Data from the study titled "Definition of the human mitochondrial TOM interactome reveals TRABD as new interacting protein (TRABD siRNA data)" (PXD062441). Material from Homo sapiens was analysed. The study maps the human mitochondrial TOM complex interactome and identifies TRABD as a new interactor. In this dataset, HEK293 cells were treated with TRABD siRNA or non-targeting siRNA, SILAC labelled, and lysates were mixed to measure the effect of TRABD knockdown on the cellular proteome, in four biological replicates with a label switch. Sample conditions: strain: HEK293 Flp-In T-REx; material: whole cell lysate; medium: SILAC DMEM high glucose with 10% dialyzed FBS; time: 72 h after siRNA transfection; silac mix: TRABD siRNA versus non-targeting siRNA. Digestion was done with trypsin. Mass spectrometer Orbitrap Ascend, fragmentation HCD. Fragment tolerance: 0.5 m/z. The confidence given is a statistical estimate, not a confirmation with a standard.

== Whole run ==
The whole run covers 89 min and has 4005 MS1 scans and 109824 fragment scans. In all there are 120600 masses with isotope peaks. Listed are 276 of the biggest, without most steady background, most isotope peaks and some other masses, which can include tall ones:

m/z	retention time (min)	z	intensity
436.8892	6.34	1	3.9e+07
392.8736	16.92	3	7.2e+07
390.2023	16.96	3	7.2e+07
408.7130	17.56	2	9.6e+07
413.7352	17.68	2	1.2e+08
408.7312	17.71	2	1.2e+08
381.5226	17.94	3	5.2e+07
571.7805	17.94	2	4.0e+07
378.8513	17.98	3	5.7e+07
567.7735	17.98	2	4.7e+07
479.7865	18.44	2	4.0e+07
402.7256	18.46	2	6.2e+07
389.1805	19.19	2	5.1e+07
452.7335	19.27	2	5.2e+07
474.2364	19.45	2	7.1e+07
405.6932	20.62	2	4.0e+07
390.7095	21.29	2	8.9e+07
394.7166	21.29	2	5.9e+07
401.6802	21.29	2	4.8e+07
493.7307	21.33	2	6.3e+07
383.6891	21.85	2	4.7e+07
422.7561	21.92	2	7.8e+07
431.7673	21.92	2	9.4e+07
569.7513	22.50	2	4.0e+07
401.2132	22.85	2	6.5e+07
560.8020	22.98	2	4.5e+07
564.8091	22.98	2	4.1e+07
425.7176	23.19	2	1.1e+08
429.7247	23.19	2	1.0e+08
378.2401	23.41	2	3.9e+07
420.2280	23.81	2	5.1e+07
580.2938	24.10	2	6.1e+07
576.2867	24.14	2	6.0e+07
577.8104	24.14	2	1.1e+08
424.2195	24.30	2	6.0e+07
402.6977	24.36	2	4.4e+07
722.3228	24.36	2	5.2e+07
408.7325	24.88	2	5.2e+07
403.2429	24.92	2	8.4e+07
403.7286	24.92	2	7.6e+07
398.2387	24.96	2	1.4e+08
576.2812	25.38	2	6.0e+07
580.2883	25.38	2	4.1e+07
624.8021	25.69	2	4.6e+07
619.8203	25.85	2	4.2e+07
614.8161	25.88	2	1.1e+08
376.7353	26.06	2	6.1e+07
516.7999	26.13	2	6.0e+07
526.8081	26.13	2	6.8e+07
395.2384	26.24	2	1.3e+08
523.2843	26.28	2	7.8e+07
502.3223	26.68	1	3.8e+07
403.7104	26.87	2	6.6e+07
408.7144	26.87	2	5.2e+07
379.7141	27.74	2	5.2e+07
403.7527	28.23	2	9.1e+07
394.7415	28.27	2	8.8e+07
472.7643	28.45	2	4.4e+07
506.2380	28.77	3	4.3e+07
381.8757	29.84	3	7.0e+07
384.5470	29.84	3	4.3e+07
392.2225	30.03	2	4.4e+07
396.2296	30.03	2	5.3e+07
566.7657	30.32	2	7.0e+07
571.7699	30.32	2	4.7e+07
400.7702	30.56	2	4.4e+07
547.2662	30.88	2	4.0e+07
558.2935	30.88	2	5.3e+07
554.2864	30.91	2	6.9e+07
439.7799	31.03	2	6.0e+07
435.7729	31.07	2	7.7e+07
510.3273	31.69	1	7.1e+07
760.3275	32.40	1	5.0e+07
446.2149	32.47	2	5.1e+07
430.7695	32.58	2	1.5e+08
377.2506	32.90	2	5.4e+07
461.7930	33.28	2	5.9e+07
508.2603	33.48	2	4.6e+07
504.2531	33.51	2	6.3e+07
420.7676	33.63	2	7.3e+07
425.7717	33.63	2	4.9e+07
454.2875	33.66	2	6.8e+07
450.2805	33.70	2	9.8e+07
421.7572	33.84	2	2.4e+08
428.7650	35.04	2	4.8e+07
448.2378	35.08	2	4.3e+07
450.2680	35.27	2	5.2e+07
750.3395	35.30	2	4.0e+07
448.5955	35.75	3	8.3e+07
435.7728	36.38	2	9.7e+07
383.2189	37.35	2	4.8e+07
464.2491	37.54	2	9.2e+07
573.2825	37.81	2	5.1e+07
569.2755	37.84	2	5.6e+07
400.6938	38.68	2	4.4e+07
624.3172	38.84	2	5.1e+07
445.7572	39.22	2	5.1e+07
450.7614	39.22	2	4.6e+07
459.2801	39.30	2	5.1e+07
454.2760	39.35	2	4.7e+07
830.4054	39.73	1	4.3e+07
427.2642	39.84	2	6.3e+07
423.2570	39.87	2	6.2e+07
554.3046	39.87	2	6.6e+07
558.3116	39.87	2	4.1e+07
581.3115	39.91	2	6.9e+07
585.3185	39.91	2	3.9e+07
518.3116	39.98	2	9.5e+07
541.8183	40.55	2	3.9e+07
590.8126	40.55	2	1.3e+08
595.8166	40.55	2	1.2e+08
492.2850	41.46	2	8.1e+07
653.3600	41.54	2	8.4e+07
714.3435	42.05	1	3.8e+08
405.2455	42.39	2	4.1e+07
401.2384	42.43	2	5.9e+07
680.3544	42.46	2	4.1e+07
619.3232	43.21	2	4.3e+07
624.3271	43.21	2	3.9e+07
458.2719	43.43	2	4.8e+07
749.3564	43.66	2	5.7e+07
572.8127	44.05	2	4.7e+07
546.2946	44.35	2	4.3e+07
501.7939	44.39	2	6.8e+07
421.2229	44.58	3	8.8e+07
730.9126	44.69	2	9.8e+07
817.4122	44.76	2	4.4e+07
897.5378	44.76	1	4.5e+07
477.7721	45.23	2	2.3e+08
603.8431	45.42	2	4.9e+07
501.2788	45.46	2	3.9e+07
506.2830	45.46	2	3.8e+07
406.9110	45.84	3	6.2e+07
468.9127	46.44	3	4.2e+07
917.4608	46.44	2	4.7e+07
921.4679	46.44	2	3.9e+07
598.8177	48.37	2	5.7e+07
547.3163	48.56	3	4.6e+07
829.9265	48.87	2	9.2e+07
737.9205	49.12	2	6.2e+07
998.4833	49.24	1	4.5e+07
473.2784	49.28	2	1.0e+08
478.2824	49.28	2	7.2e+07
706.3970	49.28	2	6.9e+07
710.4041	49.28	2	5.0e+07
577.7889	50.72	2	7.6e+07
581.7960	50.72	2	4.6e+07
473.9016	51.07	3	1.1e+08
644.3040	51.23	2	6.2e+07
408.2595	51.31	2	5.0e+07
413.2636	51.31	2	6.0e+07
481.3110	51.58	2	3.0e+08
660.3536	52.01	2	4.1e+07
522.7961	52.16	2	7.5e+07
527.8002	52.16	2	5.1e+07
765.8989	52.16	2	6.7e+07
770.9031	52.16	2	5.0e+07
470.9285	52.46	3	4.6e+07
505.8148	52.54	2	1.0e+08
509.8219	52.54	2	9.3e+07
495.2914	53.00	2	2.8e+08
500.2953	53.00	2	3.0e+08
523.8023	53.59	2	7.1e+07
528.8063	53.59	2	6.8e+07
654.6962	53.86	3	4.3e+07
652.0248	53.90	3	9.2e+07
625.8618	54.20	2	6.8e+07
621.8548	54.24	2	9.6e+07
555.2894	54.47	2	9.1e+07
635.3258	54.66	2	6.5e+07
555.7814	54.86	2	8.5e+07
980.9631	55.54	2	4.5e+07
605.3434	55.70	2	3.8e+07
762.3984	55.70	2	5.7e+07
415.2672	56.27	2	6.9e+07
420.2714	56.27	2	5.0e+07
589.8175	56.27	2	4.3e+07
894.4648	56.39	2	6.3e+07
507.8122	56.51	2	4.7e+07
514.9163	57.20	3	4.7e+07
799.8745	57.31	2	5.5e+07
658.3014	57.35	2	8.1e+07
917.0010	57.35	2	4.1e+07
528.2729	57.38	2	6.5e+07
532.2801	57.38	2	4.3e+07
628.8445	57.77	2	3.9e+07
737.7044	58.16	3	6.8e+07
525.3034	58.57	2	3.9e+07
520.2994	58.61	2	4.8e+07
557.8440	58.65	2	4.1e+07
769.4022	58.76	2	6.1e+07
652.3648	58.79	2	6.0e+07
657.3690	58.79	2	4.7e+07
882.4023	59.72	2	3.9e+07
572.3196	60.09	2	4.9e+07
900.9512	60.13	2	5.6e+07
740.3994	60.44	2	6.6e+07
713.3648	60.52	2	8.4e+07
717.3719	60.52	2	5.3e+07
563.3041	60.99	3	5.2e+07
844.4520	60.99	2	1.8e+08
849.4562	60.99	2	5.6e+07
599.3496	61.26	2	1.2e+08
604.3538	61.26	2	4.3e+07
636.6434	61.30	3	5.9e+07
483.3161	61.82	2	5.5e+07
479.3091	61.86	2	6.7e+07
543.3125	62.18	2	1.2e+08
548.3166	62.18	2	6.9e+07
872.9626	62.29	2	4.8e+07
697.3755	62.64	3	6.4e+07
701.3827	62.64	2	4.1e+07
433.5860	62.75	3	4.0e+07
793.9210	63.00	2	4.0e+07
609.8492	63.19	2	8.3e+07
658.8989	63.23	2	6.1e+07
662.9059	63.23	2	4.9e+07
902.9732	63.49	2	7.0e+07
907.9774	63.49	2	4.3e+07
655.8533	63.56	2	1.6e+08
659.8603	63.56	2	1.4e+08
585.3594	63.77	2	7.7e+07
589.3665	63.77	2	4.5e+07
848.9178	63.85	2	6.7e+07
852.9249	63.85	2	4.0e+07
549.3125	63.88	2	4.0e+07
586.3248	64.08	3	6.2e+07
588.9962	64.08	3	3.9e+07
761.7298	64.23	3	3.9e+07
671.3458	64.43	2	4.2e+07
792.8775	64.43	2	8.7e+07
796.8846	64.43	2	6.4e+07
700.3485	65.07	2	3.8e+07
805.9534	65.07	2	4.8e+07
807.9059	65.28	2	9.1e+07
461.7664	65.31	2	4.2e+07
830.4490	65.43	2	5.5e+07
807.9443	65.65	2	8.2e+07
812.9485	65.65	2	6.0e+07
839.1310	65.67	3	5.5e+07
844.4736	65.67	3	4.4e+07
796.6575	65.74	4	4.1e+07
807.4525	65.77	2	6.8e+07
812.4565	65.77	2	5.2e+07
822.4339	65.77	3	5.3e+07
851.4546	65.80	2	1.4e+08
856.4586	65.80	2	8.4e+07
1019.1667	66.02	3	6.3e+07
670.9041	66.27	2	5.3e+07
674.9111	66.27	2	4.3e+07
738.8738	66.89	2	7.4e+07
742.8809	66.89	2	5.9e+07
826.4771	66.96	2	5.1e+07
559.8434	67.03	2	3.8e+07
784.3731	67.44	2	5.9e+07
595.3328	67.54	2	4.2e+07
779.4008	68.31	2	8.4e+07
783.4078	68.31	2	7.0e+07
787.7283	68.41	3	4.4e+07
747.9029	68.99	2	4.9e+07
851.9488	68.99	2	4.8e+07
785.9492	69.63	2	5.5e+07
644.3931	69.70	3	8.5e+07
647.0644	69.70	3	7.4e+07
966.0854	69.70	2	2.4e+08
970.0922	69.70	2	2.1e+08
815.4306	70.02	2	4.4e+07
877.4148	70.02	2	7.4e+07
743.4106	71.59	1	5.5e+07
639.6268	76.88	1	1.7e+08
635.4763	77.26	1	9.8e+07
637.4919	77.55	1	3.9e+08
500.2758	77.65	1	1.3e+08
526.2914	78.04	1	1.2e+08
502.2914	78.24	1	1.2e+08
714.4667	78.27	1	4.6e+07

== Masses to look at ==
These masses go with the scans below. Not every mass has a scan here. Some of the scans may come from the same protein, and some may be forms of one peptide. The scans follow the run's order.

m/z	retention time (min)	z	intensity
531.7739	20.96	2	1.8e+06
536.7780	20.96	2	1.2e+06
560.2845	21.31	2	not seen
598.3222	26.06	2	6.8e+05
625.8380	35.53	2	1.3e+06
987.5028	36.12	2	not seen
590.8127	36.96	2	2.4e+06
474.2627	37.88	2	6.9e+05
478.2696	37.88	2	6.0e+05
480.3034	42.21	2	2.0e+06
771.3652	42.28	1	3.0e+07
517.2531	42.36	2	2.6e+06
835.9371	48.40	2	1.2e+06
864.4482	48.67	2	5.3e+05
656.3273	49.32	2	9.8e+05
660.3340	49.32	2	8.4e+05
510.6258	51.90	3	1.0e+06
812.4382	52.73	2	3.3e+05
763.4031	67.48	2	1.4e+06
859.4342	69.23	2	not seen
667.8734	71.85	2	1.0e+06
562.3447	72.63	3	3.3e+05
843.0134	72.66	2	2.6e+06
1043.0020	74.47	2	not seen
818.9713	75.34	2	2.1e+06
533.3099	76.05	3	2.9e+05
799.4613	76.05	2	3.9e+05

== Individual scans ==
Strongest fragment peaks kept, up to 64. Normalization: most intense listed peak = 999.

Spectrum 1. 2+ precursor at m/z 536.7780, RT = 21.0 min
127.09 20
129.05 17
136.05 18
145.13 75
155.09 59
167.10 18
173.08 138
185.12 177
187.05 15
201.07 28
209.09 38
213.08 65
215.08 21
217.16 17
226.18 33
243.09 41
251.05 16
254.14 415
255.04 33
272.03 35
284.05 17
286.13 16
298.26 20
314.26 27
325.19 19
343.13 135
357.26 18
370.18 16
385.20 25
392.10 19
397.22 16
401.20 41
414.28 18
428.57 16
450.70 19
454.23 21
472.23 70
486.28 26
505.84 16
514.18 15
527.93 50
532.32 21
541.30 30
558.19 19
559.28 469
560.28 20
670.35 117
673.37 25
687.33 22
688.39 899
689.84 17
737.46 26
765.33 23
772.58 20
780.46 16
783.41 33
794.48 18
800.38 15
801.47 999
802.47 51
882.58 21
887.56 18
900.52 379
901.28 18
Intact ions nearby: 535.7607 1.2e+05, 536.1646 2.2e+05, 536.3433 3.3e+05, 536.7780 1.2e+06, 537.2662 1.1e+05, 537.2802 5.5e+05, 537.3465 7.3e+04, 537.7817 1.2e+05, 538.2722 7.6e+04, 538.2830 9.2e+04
Peak identities: 185.12: y1; 343.13: y3; 472.23: y4; 559.28: y5; 688.39: y6; 801.47: y7; 401.20: y7^2; 900.52: y8; 173.08: b2; 272.03: b3; 385.20: b4; 454.23: y4-H2O; 541.30: y5-H2O; 670.35: y6-H2O; 783.41: y7-H2O; 882.58: y8-H2O; 155.09: b2-H2O; 254.14: b3-H2O; 145.13: a2; 486.28: a5; 527.93: p-H2O^2; 560.28: y5+i; 802.47: y7+i
Peptide matches:
- ATVLESEGTR(+10): very high, 99%
From: Stomatin-like protein 2, mitochondrial (STOML2, Q9UJZ1)

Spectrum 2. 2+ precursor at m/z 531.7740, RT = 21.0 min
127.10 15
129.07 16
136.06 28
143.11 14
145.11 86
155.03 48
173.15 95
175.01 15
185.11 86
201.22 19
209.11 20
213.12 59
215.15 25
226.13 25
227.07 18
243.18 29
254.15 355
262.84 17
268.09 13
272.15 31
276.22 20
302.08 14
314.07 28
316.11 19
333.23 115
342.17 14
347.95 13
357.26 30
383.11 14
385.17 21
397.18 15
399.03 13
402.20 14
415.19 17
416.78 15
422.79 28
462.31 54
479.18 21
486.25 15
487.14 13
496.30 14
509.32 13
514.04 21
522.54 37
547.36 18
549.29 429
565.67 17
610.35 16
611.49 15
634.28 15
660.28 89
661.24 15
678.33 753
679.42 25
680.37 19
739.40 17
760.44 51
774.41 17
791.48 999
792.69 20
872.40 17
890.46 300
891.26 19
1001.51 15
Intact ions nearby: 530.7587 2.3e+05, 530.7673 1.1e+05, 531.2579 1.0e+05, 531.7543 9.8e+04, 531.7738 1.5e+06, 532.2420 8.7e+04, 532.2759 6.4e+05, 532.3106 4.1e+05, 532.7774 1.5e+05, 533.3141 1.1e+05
Relative to scan 1, this peptide measures about 10.01 Da lighter. The peaks in common include that scan's b2, b3 and b4. Moved by the same mass: that scan's y3 to 333.23, y4 to 462.31, y5 to 549.29, y6 to 678.33, y7 to 791.48.
Peak identities: 333.23: y3; 462.31: y4; 549.29: y5; 678.33: y6; 791.48: y7; 890.46: y8; 173.15: b2; 272.15: b3; 385.17: b4; 660.28: y6-H2O; 155.03: b2-H2O; 254.15: b3-H2O; 145.11: a2; 357.26: a4; 661.24: y6-H2O+i; 679.42: y6+i; 891.26: y8+i
Peptide matches:
- ATVLESEGTR: very high, 99%
From: Stomatin-like protein 2, mitochondrial (STOML2, Q9UJZ1)

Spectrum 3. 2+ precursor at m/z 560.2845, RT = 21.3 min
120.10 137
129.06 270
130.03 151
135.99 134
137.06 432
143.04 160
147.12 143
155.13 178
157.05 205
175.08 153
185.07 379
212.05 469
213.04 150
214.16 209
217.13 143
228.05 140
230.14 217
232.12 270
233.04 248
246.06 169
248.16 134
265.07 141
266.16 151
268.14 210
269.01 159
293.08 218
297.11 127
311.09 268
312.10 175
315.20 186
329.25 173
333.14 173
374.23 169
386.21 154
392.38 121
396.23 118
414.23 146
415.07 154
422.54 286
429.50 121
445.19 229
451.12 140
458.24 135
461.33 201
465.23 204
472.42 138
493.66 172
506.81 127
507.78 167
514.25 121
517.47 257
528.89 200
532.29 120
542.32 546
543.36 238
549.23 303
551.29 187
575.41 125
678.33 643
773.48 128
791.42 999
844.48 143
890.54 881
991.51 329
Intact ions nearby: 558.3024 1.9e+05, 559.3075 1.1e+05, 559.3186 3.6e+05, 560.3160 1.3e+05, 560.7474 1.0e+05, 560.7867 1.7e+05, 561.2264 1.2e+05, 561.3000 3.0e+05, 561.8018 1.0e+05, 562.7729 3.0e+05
Compared with scan 2, the neutral mass is about 57.02 Da heavier. Shared peaks include scan 2's y3, y5, y6, y7 and y8. Moved by the same mass: scan 2's b2 to 230.14, b3 to 329.25.
Peak identities: 175.08: y1; 333.14: y3; 549.23: y5; 678.33: y6; 791.42: y7; 396.23: y7^2; 890.54: y8; 991.51: y9; 129.06: b1; 230.14: b2; 329.25: b3; 844.48: b8; 315.20: y3-H2O; 445.19: y4-NH3; 532.29: y5-NH3; 212.05: b2-H2O; 311.09: b3-H2O; 414.23: a4; 551.29: p-H2O^2
Peptide matches:
- (cam)-ATVLESEGTR: high, 85%
From: Stomatin-like protein 2, mitochondrial (STOML2, Q9UJZ1)

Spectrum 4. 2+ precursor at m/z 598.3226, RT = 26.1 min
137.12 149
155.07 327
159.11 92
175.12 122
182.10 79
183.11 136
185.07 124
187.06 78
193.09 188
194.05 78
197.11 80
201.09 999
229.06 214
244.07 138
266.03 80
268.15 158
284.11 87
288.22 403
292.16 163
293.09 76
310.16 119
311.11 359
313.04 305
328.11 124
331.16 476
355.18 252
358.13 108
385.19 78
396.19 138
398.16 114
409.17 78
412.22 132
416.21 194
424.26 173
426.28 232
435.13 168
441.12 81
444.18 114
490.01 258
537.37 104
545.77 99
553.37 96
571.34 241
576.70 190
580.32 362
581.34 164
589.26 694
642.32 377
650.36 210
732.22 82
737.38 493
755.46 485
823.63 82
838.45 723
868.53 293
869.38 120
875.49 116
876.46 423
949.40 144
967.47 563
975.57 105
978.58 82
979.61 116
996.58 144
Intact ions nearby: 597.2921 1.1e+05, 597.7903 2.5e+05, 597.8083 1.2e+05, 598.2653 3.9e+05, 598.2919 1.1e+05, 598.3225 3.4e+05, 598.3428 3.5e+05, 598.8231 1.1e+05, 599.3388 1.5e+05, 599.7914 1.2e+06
Peak identities: 155.07: y1; 284.11: y2; 355.18: y3; 571.34: y5; 642.32: y6; 755.46: y7; 868.53: y8; 996.58: y9; 328.11: b3; 441.12: b4; 137.12: y1-H2O; 978.58: y9-H2O; 182.10: b2-H2O; 183.11: b2-NH3; 310.16: b3-H2O; 311.11: b3-NH3; 424.26: b4-NH3; 537.37: b5-NH3; 589.26: p-H2O^2; 869.38: y8+i
Peptide matches:
- QAQILASEAEK(+8): very high, 99%
From: Stomatin-like protein 2, mitochondrial (STOML2, Q9UJZ1)

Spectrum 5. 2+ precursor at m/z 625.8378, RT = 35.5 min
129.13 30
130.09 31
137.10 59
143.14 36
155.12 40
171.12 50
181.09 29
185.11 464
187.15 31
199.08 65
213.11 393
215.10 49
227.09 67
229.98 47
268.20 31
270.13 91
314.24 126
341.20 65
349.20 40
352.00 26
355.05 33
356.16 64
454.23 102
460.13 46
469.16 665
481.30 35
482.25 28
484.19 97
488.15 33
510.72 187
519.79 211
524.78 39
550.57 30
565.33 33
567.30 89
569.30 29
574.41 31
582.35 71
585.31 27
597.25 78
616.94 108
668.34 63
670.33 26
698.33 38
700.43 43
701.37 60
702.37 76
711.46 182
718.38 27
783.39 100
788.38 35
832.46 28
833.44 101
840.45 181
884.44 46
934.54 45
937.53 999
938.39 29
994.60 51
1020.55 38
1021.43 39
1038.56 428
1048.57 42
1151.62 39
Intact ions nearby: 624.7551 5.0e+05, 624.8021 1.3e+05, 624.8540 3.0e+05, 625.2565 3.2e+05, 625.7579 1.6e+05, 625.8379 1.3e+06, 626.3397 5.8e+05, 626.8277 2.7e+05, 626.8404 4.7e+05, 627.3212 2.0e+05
Peak identities: 155.12: y1; 270.13: y2; 341.20: y3; 454.23: y4; 582.35: y5; 711.46: y6; 356.16: y6^2; 840.45: y7; 937.53: y8; 469.16: y8^2; 1038.56: y9; 519.79: y9^2; 1151.62: y10; 213.11: b2; 314.24: b3; 137.10: y1-H2O; 565.33: y5-NH3; 1020.55: y9-H2O; 1021.43: y9-NH3; 510.72: y9-H2O^2; 567.30: y10-H2O^2; 185.11: a2; 616.94: p-H2O^2; 938.39: y8+i
Peptide matches:
- VLTPEEQLADK(+8): very high, 99%
From: Eukaryotic translation initiation factor 3 subunit J (EIF3J, O75822)

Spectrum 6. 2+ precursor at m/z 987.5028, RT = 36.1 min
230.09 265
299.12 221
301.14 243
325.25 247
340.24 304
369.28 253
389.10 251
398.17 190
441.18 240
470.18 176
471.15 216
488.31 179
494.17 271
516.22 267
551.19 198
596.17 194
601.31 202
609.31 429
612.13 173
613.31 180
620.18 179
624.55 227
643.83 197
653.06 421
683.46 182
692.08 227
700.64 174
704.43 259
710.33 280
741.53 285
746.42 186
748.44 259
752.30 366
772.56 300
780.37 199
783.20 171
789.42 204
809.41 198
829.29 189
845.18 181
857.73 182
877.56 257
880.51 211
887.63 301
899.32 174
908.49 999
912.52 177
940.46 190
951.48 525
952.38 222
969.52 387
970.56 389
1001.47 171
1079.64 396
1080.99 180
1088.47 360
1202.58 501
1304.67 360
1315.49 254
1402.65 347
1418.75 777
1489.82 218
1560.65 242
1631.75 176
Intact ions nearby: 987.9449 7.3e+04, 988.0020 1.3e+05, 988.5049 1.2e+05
Peak identities: 752.30: y8; 809.41: y9; 880.51: y10; 951.48: y11; 1079.64: y13; 1304.67: y16; 653.06: y16^2; 1418.75: y18; 1489.82: y19; 908.49: y23^2; 613.31: b8; 643.83: y16-H2O^2; 299.12: a4
Peptide matches:
- ASPAGTAGGPGAGAAAGGTGPLAAR(+10): high, 90%
From: Transcription initiation factor TFIID subunit 10 (TAF10, Q12962)

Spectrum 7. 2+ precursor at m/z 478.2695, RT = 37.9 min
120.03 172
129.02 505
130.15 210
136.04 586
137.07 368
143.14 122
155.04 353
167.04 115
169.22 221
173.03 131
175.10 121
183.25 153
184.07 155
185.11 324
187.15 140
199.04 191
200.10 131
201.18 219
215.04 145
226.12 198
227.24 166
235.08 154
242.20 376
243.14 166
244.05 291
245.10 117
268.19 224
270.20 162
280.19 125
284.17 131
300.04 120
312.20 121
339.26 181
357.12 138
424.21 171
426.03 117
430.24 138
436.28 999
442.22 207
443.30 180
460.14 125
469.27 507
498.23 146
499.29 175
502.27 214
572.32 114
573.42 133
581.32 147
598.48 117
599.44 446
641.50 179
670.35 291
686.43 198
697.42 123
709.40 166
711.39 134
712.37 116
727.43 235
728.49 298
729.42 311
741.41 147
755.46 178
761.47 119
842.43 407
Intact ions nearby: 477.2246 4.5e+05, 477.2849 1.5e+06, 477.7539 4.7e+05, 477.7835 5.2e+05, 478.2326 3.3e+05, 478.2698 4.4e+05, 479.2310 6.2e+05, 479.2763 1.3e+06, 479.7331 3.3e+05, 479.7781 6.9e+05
Peak identities: 155.04: y1; 268.19: y2; 339.26: y3; 436.28: y4; 599.44: y5; 244.05: b2; 357.12: b3; 226.12: b2-H2O; 502.27: b4-H2O; 670.35: b6-H2O; 469.27: p-H2O^2; 136.04: immonium Y
Peptide matches:
- QDLYPALK(+8): very high, 99%
From: Sterol-4-alpha-carboxylate 3-dehydrogenase, decarboxylating (NSDHL, Q15738)

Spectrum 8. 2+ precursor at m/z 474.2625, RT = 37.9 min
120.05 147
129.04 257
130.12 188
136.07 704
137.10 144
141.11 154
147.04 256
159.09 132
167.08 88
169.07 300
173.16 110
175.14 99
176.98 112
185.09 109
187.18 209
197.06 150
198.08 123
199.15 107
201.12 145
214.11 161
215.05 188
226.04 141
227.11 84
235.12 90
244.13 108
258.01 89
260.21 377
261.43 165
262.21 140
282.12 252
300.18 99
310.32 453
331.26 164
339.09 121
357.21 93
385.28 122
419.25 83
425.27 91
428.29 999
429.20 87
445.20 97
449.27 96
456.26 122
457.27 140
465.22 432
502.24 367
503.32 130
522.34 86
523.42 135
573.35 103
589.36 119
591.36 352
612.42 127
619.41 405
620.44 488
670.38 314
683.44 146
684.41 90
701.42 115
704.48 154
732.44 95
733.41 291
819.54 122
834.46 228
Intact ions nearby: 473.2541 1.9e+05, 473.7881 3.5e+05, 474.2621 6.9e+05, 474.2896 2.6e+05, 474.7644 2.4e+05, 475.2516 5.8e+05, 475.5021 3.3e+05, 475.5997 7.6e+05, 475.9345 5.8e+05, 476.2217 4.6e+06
Relative to scan 7, the neutral mass is about 8.01 Da lighter. Shared peaks include scan 7's b2 and b3. Moved by the same mass: scan 7's y1 to 147.04, y2 to 260.21, y3 to 331.26, y4 to 428.29, y5 to 591.36.
Peak identities: 147.04: y1; 260.21: y2; 331.26: y3; 428.29: y4; 591.36: y5; 704.48: y6; 819.54: y7; 244.13: b2; 357.21: b3; 226.04: b2-H2O; 339.09: b3-H2O; 502.24: b4-H2O; 670.38: b6-H2O; 465.22: p-H2O^2; 136.07: immonium Y; 429.20: y4+i; 503.32: b4-H2O+i
Peptide matches:
- QDLYPALK: very high, 99%
From: Sterol-4-alpha-carboxylate 3-dehydrogenase, decarboxylating (NSDHL, Q15738)

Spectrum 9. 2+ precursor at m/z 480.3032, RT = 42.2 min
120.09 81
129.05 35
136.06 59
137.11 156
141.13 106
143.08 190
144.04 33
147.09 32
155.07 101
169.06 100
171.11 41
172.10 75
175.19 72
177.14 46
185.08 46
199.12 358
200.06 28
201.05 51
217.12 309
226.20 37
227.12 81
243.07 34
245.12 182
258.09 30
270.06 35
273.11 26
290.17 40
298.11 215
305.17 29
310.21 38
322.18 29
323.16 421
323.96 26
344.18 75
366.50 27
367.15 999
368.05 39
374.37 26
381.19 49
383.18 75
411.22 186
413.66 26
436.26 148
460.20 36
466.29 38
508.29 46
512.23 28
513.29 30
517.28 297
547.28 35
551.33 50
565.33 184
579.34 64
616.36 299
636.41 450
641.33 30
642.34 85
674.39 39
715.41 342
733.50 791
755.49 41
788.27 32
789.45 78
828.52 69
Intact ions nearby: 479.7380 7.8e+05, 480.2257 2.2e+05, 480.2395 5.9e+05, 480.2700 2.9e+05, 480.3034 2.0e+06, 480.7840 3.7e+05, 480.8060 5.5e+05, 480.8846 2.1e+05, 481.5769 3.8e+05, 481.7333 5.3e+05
Peak identities: 155.07: y1; 226.20: y2; 323.16: y3; 436.26: y4; 565.33: y5; 636.41: y6; 733.50: y7; 367.15: y7^2; 227.12: b2; 137.11: y1-H2O; 305.17: y3-H2O; 547.28: y5-H2O; 828.52: y8-H2O; 199.12: a2
Peptide matches:
- LLPAELPAK(+8): very high, 99%
From: DNA-dependent protein kinase catalytic subunit (PRKDC, P78527)

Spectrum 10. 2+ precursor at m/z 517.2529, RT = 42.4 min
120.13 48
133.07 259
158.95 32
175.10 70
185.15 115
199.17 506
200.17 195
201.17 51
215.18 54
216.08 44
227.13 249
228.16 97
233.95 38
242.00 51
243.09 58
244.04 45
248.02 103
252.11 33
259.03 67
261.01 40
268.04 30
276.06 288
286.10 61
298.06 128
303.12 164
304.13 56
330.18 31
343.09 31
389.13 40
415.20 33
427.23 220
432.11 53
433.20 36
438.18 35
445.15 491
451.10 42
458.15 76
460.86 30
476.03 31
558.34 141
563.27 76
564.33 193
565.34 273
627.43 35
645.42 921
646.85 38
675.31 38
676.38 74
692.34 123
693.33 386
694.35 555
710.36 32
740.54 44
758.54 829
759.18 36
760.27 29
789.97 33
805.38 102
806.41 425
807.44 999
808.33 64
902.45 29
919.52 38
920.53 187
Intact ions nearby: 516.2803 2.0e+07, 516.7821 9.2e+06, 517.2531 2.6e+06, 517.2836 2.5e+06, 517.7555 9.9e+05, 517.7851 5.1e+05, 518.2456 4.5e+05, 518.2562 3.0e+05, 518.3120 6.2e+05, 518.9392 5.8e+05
Peak identities: 185.15: y1; 445.15: y3; 558.34: y4; 645.42: y5; 758.54: y6; 276.06: b2; 389.13: b3; 330.18: y2-H2O; 427.23: y3-H2O; 627.43: y5-H2O; 740.54: y6-H2O; 458.15: b4-H2O; 248.02: a2
Peptide matches:
- DC(cam)LSIPYR(+10): very high, 99%
From: DNA-dependent protein kinase catalytic subunit (PRKDC, P78527)

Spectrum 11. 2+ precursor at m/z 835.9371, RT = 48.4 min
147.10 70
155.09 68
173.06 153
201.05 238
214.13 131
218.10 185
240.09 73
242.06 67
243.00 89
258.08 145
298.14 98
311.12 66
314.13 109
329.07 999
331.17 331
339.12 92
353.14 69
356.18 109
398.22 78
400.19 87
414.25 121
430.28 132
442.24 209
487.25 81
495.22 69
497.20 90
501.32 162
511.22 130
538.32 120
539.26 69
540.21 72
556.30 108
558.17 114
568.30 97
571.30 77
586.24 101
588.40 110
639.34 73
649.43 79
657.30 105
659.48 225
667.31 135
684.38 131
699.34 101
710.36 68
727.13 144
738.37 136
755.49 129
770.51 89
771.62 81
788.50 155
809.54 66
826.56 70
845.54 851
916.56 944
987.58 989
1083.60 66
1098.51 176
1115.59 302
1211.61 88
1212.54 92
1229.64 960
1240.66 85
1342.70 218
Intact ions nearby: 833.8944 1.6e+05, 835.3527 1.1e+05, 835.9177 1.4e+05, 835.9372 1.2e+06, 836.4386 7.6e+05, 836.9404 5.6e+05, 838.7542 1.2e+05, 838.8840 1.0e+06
Peak identities: 147.10: y1; 218.10: y2; 331.17: y3; 430.28: y4; 501.32: y5; 588.40: y6; 659.48: y7; 788.50: y8; 845.54: y9; 916.56: y10; 987.58: y11; 1115.59: y12; 1229.64: y13; 1342.70: y14; 201.05: b2; 329.07: b3; 442.24: b4; 556.30: b5; 684.38: b6; 755.49: b7; 826.56: b8; 1083.60: b11; 314.13: y3-NH3; 571.30: y6-NH3; 770.51: y8-H2O; 1211.61: y13-H2O; 311.12: b3-H2O; 538.32: b5-H2O; 667.31: b6-NH3; 738.37: b7-NH3; 173.06: a2; 414.25: a4
Peptide matches:
- AEQINQAAGEASAVLAK: very high, 99%
From: Stomatin-like protein 2, mitochondrial (STOML2, Q9UJZ1)

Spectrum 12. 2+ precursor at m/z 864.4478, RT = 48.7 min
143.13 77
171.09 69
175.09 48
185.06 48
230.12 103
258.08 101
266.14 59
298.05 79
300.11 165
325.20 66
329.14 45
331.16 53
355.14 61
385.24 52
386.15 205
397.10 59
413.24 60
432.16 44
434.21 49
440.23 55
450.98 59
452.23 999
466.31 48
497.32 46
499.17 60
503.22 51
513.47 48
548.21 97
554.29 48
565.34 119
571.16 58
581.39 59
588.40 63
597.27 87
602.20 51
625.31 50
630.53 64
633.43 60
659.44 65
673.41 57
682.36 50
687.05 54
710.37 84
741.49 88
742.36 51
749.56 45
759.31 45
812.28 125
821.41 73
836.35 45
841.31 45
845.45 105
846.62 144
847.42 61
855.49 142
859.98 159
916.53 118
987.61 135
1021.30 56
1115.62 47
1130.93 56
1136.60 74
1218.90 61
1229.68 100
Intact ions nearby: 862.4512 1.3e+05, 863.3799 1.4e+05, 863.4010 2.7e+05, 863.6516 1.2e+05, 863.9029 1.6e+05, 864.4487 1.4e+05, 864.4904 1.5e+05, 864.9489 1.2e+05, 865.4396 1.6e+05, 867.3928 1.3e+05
Against scan 11, the neutral mass is about 57.02 Da heavier. The peaks in common include scan 11's y3, y6, y7, y9, y10, y11, y12 and y13. Shifted by that mass: scan 11's b2 to 258.08, b3 to 386.15, b4 to 499.17, b6 to 741.49, b7 to 812.28.
Peak identities: 331.16: y3; 588.40: y6; 659.44: y7; 845.45: y9; 916.53: y10; 987.61: y11; 1115.62: y12; 1229.68: y13; 258.08: b2; 386.15: b3; 499.17: b4; 741.49: b6; 812.28: b7; 413.24: y4-NH3; 230.12: a2; 742.36: b6+i
Peptide matches:
- (cam)-AEQINQAAGEASAVLAK: moderate, 75%
From: Stomatin-like protein 2, mitochondrial (STOML2, Q9UJZ1), if the peptide is right

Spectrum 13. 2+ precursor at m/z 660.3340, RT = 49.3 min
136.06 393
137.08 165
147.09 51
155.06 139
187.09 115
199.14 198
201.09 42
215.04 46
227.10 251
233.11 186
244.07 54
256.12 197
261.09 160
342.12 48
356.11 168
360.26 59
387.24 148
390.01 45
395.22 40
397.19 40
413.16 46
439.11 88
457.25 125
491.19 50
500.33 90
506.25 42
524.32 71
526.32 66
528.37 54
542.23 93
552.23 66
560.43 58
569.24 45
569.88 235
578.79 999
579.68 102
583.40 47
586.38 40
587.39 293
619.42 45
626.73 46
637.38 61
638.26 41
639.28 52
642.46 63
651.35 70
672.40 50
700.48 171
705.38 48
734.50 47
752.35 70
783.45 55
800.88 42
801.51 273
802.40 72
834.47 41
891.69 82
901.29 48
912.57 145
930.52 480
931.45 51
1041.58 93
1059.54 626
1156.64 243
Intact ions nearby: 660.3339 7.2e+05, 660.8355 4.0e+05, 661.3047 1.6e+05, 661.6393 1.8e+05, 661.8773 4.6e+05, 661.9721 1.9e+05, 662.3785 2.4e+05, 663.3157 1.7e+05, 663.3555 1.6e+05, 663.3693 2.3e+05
Peak identities: 155.06: y1; 256.12: y2; 387.24: y3; 500.33: y4; 587.39: y5; 700.48: y6; 801.51: y7; 930.52: y8; 1059.54: y9; 1156.64: y10; 578.79: y10^2; 261.09: b2; 783.45: y7-H2O; 912.57: y8-H2O; 1041.58: y9-H2O; 569.88: y10-H2O^2; 244.07: b2-NH3; 233.11: a2; 491.19: a4; 705.38: a6; 651.35: p-H2O^2; 931.45: y8+i
Peptide matches:
- YPEETLSLMTK(+8): very high, 99%
From: DNA-dependent protein kinase catalytic subunit (PRKDC, P78527)

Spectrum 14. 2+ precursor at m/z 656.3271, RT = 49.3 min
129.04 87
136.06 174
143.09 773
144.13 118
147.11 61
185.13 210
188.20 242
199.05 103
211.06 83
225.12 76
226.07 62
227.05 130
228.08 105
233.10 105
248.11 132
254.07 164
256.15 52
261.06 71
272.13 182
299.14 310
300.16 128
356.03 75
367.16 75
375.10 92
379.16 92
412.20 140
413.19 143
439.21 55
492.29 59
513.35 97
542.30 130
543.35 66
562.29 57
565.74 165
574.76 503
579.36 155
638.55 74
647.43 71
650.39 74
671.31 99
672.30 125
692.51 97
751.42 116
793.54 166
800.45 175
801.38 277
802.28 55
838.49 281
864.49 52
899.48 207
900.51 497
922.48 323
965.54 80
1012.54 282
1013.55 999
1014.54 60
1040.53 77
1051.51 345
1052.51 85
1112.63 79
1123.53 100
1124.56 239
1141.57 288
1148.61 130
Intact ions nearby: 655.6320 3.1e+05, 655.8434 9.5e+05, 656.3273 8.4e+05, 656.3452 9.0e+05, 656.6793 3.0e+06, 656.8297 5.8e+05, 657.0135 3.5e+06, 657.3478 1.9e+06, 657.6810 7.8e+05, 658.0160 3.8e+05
Compared with scan 13, the neutral mass is about 8.01 Da lighter. Shared peaks include that scan's b2. Shifted by that mass: that scan's y1 to 147.11, y2 to 248.11, y3 to 379.16, y4 to 492.29, y5 to 579.36.
Peak identities: 147.11: y1; 248.11: y2; 379.16: y3; 492.29: y4; 579.36: y5; 692.51: y6; 793.54: y7; 922.48: y8; 1051.51: y9; 1148.61: y10; 574.76: y10^2; 261.06: b2; 129.04: y1-H2O; 562.29: y5-NH3; 233.10: a2; 647.43: p-H2O^2; 1052.51: y9+i
Peptide matches:
- YPEETLSLMTK: very high, 99%
From: DNA-dependent protein kinase catalytic subunit (PRKDC, P78527)

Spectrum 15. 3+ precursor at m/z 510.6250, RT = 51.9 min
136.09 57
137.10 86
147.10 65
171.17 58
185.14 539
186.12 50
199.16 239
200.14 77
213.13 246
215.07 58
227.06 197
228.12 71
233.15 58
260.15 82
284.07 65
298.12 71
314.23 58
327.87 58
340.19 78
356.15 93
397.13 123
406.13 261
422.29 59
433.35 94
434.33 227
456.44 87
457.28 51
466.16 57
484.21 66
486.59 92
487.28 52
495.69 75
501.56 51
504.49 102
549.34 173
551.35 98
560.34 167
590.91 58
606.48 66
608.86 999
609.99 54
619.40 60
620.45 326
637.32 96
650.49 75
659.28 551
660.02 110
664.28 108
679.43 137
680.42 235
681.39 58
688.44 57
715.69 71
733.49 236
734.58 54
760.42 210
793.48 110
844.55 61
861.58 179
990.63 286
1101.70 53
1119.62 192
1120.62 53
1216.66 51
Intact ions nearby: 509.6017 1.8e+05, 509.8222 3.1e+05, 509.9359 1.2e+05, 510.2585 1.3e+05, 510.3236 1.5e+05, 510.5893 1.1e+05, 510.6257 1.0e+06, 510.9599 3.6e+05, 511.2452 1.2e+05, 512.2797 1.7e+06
Compared with scan 5, this peptide measures about 279.19 Da heavier. Recurring here: that scan's b2 and b3. Shifted by that mass: scan 5's y1 to 434.33 (y3 here), y2 to 549.34 (y4 here), y3 to 620.45 (y5 here), y4 to 733.49 (y6 here), y5 to 861.58 (y7 here).
Peak identities: 185.14: y1; 298.12: y2; 434.33: y3; 549.34: y4; 620.45: y5; 733.49: y6; 861.58: y7; 990.63: y8; 1119.62: y9; 560.34: y9^2; 1216.66: y10; 608.86: y10^2; 659.28: y11^2; 213.13: b2; 314.23: b3; 844.55: y7-NH3; 422.29: y7-H2O^2; 1101.70: y9-H2O; 551.35: y9-H2O^2; 650.49: y11-H2O^2; 734.58: y6+i; 1120.62: y9+i
Peptide matches:
- VLTPEEQLADK(+8)LR(+10): very high, 99%
From: Eukaryotic translation initiation factor 3 subunit J (EIF3J, O75822)

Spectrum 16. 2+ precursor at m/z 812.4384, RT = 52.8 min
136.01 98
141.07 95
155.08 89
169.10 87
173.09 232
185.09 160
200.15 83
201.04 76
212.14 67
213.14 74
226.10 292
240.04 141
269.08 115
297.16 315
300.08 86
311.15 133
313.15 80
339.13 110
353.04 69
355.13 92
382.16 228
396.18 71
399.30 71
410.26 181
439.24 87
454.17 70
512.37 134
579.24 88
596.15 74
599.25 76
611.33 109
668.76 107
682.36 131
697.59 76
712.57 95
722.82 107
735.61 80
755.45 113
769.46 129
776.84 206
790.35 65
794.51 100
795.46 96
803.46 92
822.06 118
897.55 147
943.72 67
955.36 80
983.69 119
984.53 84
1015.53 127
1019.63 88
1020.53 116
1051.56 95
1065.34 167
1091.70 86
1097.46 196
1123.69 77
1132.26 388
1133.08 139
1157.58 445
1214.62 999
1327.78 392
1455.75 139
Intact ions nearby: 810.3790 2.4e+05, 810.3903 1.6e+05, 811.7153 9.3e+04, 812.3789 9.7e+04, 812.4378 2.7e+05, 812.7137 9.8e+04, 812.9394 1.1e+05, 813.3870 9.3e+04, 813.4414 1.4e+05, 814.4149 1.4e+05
Peak identities: 185.09: y1; 300.08: y2; 399.30: y3; 512.37: y4; 611.33: y5; 682.36: y6; 897.55: y8; 1157.58: y10; 579.24: y10^2; 1214.62: y11; 1327.78: y12; 1455.75: y14; 776.84: y15^2; 169.10: b2; 226.10: b3; 297.16: b4; 410.26: b5; 141.07: a2; 269.08: a4; 439.24: a6; 382.16: y3-NH3 or a5; 803.46: p-H2O^2; 136.01: immonium Y
Peptide matches:
- APGAIGPYSQAVLVDR(+10): very high, 99%
From: 2-iminobutanoate/2-iminopropanoate deaminase (RIDA, P52758)

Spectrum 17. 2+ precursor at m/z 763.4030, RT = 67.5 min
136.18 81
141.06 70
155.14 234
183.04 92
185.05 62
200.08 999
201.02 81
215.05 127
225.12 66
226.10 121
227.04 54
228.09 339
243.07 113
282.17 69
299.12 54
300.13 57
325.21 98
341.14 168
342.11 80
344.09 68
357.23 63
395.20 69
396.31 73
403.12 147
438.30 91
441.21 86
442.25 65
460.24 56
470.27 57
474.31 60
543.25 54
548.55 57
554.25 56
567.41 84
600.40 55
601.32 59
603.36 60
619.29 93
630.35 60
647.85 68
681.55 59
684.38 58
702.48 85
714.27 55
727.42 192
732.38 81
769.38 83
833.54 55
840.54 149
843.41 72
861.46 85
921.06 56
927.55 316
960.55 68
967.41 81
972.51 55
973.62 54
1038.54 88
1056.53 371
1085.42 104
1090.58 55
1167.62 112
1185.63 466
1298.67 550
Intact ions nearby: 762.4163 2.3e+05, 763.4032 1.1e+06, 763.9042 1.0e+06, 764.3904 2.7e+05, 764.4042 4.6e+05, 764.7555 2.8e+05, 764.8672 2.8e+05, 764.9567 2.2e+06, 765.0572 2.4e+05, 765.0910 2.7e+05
Peak identities: 155.14: y1; 226.10: y2; 325.21: y3; 438.30: y4; 567.41: y5; 727.42: y6; 840.54: y7; 927.55: y8; 1056.53: y9; 1185.63: y10; 1298.67: y11; 228.09: b2; 341.14: b3; 470.27: b4; 1038.54: y9-H2O; 1167.62: y10-H2O; 200.08: a2
Peptide matches:
- NILEESLC(cam)ELVAK(+8): very high, 99%
From: DNA-dependent protein kinase catalytic subunit (PRKDC, P78527)

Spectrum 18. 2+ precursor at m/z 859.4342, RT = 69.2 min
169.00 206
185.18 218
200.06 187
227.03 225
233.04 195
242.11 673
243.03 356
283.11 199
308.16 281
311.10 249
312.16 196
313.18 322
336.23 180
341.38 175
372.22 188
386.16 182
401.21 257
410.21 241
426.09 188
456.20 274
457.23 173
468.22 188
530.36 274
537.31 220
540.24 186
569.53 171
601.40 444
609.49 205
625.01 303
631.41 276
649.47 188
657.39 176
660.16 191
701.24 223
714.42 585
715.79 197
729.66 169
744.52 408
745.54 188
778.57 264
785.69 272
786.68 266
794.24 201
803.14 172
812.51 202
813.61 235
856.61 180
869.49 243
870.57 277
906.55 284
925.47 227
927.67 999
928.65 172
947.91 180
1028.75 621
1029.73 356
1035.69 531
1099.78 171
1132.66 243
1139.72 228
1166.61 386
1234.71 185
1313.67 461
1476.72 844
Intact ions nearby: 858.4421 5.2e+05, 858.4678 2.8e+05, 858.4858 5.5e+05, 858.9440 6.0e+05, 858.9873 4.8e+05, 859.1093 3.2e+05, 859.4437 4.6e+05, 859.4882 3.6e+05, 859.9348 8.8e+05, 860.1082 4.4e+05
Peak identities: 185.18: y1; 468.22: y4; 631.41: y5; 778.57: y6; 906.55: y7; 1035.69: y8; 1166.61: y9; 1313.67: y10; 657.39: y10^2; 1476.72: y11; 803.14: y12^2; 242.11: b2; 812.51: b6
Peptide matches:
- LQYFMEQFYGIIR(+10): very high, 99%
From: DNA-dependent protein kinase catalytic subunit (PRKDC, P78527)

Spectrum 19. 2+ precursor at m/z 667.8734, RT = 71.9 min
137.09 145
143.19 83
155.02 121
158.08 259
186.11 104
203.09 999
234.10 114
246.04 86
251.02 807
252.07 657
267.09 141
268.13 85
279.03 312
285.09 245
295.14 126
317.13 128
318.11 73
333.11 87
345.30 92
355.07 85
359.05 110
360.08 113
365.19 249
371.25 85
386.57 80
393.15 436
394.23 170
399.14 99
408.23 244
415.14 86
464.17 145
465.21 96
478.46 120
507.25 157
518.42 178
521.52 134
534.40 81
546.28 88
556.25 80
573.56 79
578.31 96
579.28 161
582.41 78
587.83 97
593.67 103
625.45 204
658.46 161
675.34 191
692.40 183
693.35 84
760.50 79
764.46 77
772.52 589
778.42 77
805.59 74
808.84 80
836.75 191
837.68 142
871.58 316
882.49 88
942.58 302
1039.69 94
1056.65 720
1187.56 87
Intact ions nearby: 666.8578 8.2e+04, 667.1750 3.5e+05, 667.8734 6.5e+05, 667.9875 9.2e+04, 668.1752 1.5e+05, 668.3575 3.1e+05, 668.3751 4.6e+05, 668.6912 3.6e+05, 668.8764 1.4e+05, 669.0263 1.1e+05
Peak identities: 155.02: y1; 478.46: y4; 625.45: y5; 772.52: y6; 871.58: y7; 942.58: y8; 1056.65: y9; 1187.56: y10; 279.03: b2; 393.15: b3; 464.17: b4; 137.09: y1-H2O; 234.10: y2-H2O; 546.28: b5-NH3; 692.40: b6-H2O; 251.02: a2; 365.19: a3 or y3; 693.35: b6-H2O+i
Peptide matches:
- FMNAVFFLLPK(+8): very high, 99%
From: DNA-dependent protein kinase catalytic subunit (PRKDC, P78527)

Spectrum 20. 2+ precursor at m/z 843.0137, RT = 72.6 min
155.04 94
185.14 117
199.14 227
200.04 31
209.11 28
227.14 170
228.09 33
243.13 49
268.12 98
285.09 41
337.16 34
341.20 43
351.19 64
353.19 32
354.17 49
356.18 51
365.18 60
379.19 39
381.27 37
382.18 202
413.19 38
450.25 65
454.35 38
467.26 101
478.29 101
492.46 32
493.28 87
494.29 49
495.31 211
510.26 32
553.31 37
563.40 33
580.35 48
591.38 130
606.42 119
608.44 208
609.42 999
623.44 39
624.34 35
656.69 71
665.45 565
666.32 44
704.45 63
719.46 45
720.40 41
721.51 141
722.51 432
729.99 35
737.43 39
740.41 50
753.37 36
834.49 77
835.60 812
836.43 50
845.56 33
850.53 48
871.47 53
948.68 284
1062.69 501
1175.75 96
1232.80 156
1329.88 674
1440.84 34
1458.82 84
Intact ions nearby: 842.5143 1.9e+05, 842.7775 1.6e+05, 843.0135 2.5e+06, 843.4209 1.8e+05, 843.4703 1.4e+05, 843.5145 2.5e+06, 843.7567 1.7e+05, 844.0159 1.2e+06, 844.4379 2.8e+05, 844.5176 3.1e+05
Peak identities: 185.14: y1; 413.19: y3; 609.42: y5; 722.51: y6; 835.60: y7; 948.68: y8; 1062.69: y9; 1175.75: y10; 1232.80: y11; 1329.88: y12; 665.45: y12^2; 1458.82: y13; 729.99: y13^2; 227.14: b2; 356.18: b3; 510.26: b5; 623.44: b6; 737.43: b7; 850.53: b8; 495.31: y4-NH3; 591.38: y5-H2O; 704.45: y6-H2O; 1440.84: y13-H2O; 209.11: b2-H2O; 492.46: b5-H2O; 493.28: b5-NH3; 606.42: b6-NH3; 719.46: b7-H2O; 199.14: a2; 836.43: y7+i
Peptide matches:
- ILEPGLNILIPVLDR(+10): very high, 99%
From: Stomatin-like protein 2, mitochondrial (STOML2, Q9UJZ1)

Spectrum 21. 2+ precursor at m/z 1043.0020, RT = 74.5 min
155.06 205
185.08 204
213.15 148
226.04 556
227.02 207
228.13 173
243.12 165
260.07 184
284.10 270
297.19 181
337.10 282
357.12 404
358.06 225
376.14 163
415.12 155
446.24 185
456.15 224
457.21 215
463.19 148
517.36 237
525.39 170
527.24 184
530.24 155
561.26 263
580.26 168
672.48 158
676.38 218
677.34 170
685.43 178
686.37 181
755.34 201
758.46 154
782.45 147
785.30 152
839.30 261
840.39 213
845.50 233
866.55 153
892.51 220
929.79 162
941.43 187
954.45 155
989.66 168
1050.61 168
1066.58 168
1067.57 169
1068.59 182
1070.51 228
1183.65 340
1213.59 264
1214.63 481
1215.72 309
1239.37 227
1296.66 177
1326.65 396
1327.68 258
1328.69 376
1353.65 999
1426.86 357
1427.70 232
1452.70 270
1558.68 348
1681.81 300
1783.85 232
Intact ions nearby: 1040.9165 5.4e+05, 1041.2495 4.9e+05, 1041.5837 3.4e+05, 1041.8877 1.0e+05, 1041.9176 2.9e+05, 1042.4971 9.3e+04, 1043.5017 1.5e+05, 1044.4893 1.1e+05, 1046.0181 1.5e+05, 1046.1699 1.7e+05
Peak identities: 185.08: y1; 463.19: y3; 755.34: y5; 941.43: y7; 1070.51: y8; 1183.65: y9; 1296.66: y10; 1353.65: y11; 1452.70: y12; 1681.81: y14; 446.24: y3-NH3; 1213.59: b12-H2O; 1214.63: b12-NH3; 376.14: a4; 1215.72: b12-NH3+i
Peptide matches:
- GSC(cam)VTQVGLLESVYEMFR(+10): very high, 98%
From: DNA-dependent protein kinase catalytic subunit (PRKDC, P78527)

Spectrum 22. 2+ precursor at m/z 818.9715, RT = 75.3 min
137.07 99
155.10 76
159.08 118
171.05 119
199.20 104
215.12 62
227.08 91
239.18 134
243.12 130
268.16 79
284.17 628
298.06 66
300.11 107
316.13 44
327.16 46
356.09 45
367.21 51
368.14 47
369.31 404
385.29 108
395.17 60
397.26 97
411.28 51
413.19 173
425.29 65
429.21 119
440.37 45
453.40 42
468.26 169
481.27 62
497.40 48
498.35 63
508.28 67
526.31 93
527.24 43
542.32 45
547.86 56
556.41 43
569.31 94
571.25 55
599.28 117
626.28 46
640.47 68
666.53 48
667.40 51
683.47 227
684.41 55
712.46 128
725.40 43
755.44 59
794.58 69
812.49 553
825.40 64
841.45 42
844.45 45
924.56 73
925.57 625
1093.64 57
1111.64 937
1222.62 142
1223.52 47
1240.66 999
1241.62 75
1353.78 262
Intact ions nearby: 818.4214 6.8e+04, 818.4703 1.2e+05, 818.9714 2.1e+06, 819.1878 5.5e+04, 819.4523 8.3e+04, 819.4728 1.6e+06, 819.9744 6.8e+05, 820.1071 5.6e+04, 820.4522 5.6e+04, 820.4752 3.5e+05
Peak identities: 155.10: y1; 268.16: y2; 369.31: y3; 468.26: y4; 569.31: y5; 683.47: y6; 812.49: y7; 925.57: y8; 1111.64: y9; 556.41: y9^2; 1240.66: y10; 1353.78: y11; 171.05: b2; 284.17: b3; 397.26: b4; 526.31: b5; 712.46: b6; 825.40: b7; 137.07: y1-H2O; 794.58: y7-H2O; 1093.64: y9-H2O; 1222.62: y10-H2O; 508.28: b5-H2O; 498.35: a5; 159.08: immonium W; 527.24: b5+i; 1223.52: y10-H2O+i; 1241.62: y10+i
Peptide matches:
- LGLIEWLENTVTLK(+8): very high, 99%
From: DNA-dependent protein kinase catalytic subunit (PRKDC, P78527)

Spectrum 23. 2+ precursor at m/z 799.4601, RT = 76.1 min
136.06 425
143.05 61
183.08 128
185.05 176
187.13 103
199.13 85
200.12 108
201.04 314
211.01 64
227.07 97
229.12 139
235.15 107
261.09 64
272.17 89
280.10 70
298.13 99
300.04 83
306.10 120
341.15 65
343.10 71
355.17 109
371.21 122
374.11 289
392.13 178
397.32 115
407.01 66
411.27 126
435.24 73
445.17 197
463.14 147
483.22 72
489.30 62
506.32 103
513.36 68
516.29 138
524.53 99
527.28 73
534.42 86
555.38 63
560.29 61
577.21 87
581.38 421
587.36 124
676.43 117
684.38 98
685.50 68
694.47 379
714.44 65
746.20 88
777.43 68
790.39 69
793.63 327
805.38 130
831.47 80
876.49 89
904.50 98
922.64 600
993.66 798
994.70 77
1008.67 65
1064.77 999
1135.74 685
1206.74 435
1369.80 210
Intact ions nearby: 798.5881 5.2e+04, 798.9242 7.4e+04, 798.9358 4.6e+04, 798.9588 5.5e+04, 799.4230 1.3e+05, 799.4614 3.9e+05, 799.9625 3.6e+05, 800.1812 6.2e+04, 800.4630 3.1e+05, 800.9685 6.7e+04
Peak identities: 185.05: y1; 298.13: y2; 411.27: y3; 581.38: y5; 694.47: y6; 793.63: y7; 397.32: y7^2; 922.64: y8; 993.66: y9; 1064.77: y10; 1135.74: y11; 1206.74: y12; 1369.80: y13; 229.12: b2; 392.13: b3; 463.14: b4; 534.42: b5; 805.38: b8; 904.50: b9; 280.10: y2-H2O; 211.01: b2-H2O; 374.11: b3-H2O; 445.17: b4-H2O; 516.29: b5-H2O; 587.36: b6-H2O; 201.04: a2; 435.24: a4; 577.21: a6; 777.43: a8; 506.32: y4-H2O or a5; 676.43: b7 or y6-H2O; 790.39: p-H2O^2; 136.06: immonium Y; 994.70: y9+i
Peptide matches:
- EVYAAAAEVLGLILR(+10): very high, 99%
From: DNA-dependent protein kinase catalytic subunit (PRKDC, P78527)

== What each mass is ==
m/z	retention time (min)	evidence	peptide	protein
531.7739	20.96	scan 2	ATVLESEGTR	STOML2
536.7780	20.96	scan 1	ATVLESEGTR(+10)	STOML2
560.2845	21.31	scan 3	(cam)-ATVLESEGTR	STOML2
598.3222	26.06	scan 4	QAQILASEAEK(+8)	STOML2
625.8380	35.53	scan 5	VLTPEEQLADK(+8)	EIF3J
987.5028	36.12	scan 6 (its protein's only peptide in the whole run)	ASPAGTAGGPGAGAAAGGTGPLAAR(+10)	TAF10 (rests on one peptide)
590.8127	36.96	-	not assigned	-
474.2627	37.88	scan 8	QDLYPALK	NSDHL
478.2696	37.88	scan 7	QDLYPALK(+8)	NSDHL
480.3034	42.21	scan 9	LLPAELPAK(+8)	PRKDC
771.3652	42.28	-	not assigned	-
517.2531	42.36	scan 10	DC(cam)LSIPYR(+10)	PRKDC
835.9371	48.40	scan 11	AEQINQAAGEASAVLAK	STOML2
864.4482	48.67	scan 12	(cam)-AEQINQAAGEASAVLAK (uncertain)	STOML2, if the peptide is right
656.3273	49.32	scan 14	YPEETLSLMTK	PRKDC
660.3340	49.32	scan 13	YPEETLSLMTK(+8)	PRKDC
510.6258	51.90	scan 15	VLTPEEQLADK(+8)LR(+10)	EIF3J
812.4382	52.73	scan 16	APGAIGPYSQAVLVDR(+10)	RIDA
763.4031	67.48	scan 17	NILEESLC(cam)ELVAK(+8)	PRKDC
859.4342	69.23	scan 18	LQYFMEQFYGIIR(+10)	PRKDC
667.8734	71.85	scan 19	FMNAVFFLLPK(+8)	PRKDC
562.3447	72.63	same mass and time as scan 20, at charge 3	ILEPGLNILIPVLDR(+10)	STOML2
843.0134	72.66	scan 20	ILEPGLNILIPVLDR(+10)	STOML2
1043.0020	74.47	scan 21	GSC(cam)VTQVGLLESVYEMFR(+10)	PRKDC
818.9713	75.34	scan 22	LGLIEWLENTVTLK(+8)	PRKDC
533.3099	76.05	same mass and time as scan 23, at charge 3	EVYAAAAEVLGLILR(+10)	PRKDC
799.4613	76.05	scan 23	EVYAAAAEVLGLILR(+10)	PRKDC

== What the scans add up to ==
- Scans 1, 2, 3, 4, 11 and 20: 4 peptides of Stomatin-like protein 2, mitochondrial (STOML2, Q9UJZ1). These scans cover residues 58-72, 202-211 and 223-250 of its 356 residues. Scan 12 may belong here too.
- Scans 5 and 15: 2 peptides of Eukaryotic translation initiation factor 3 subunit J (EIF3J, O75822). These scans cover residues 107-119 of its 258 residues.
- Scans 9, 10, 13, 14, 17, 18, 19, 21, 22 and 23: 9 peptides of DNA-dependent protein kinase catalytic subunit (PRKDC, P78527). These scans cover residues 338-350, 1789-1806, 2247-2254, 2314-2328, 2335-2347, 2378-2388, 2900-2908, 3475-3485 and 3800-3813 of its 4128 residues.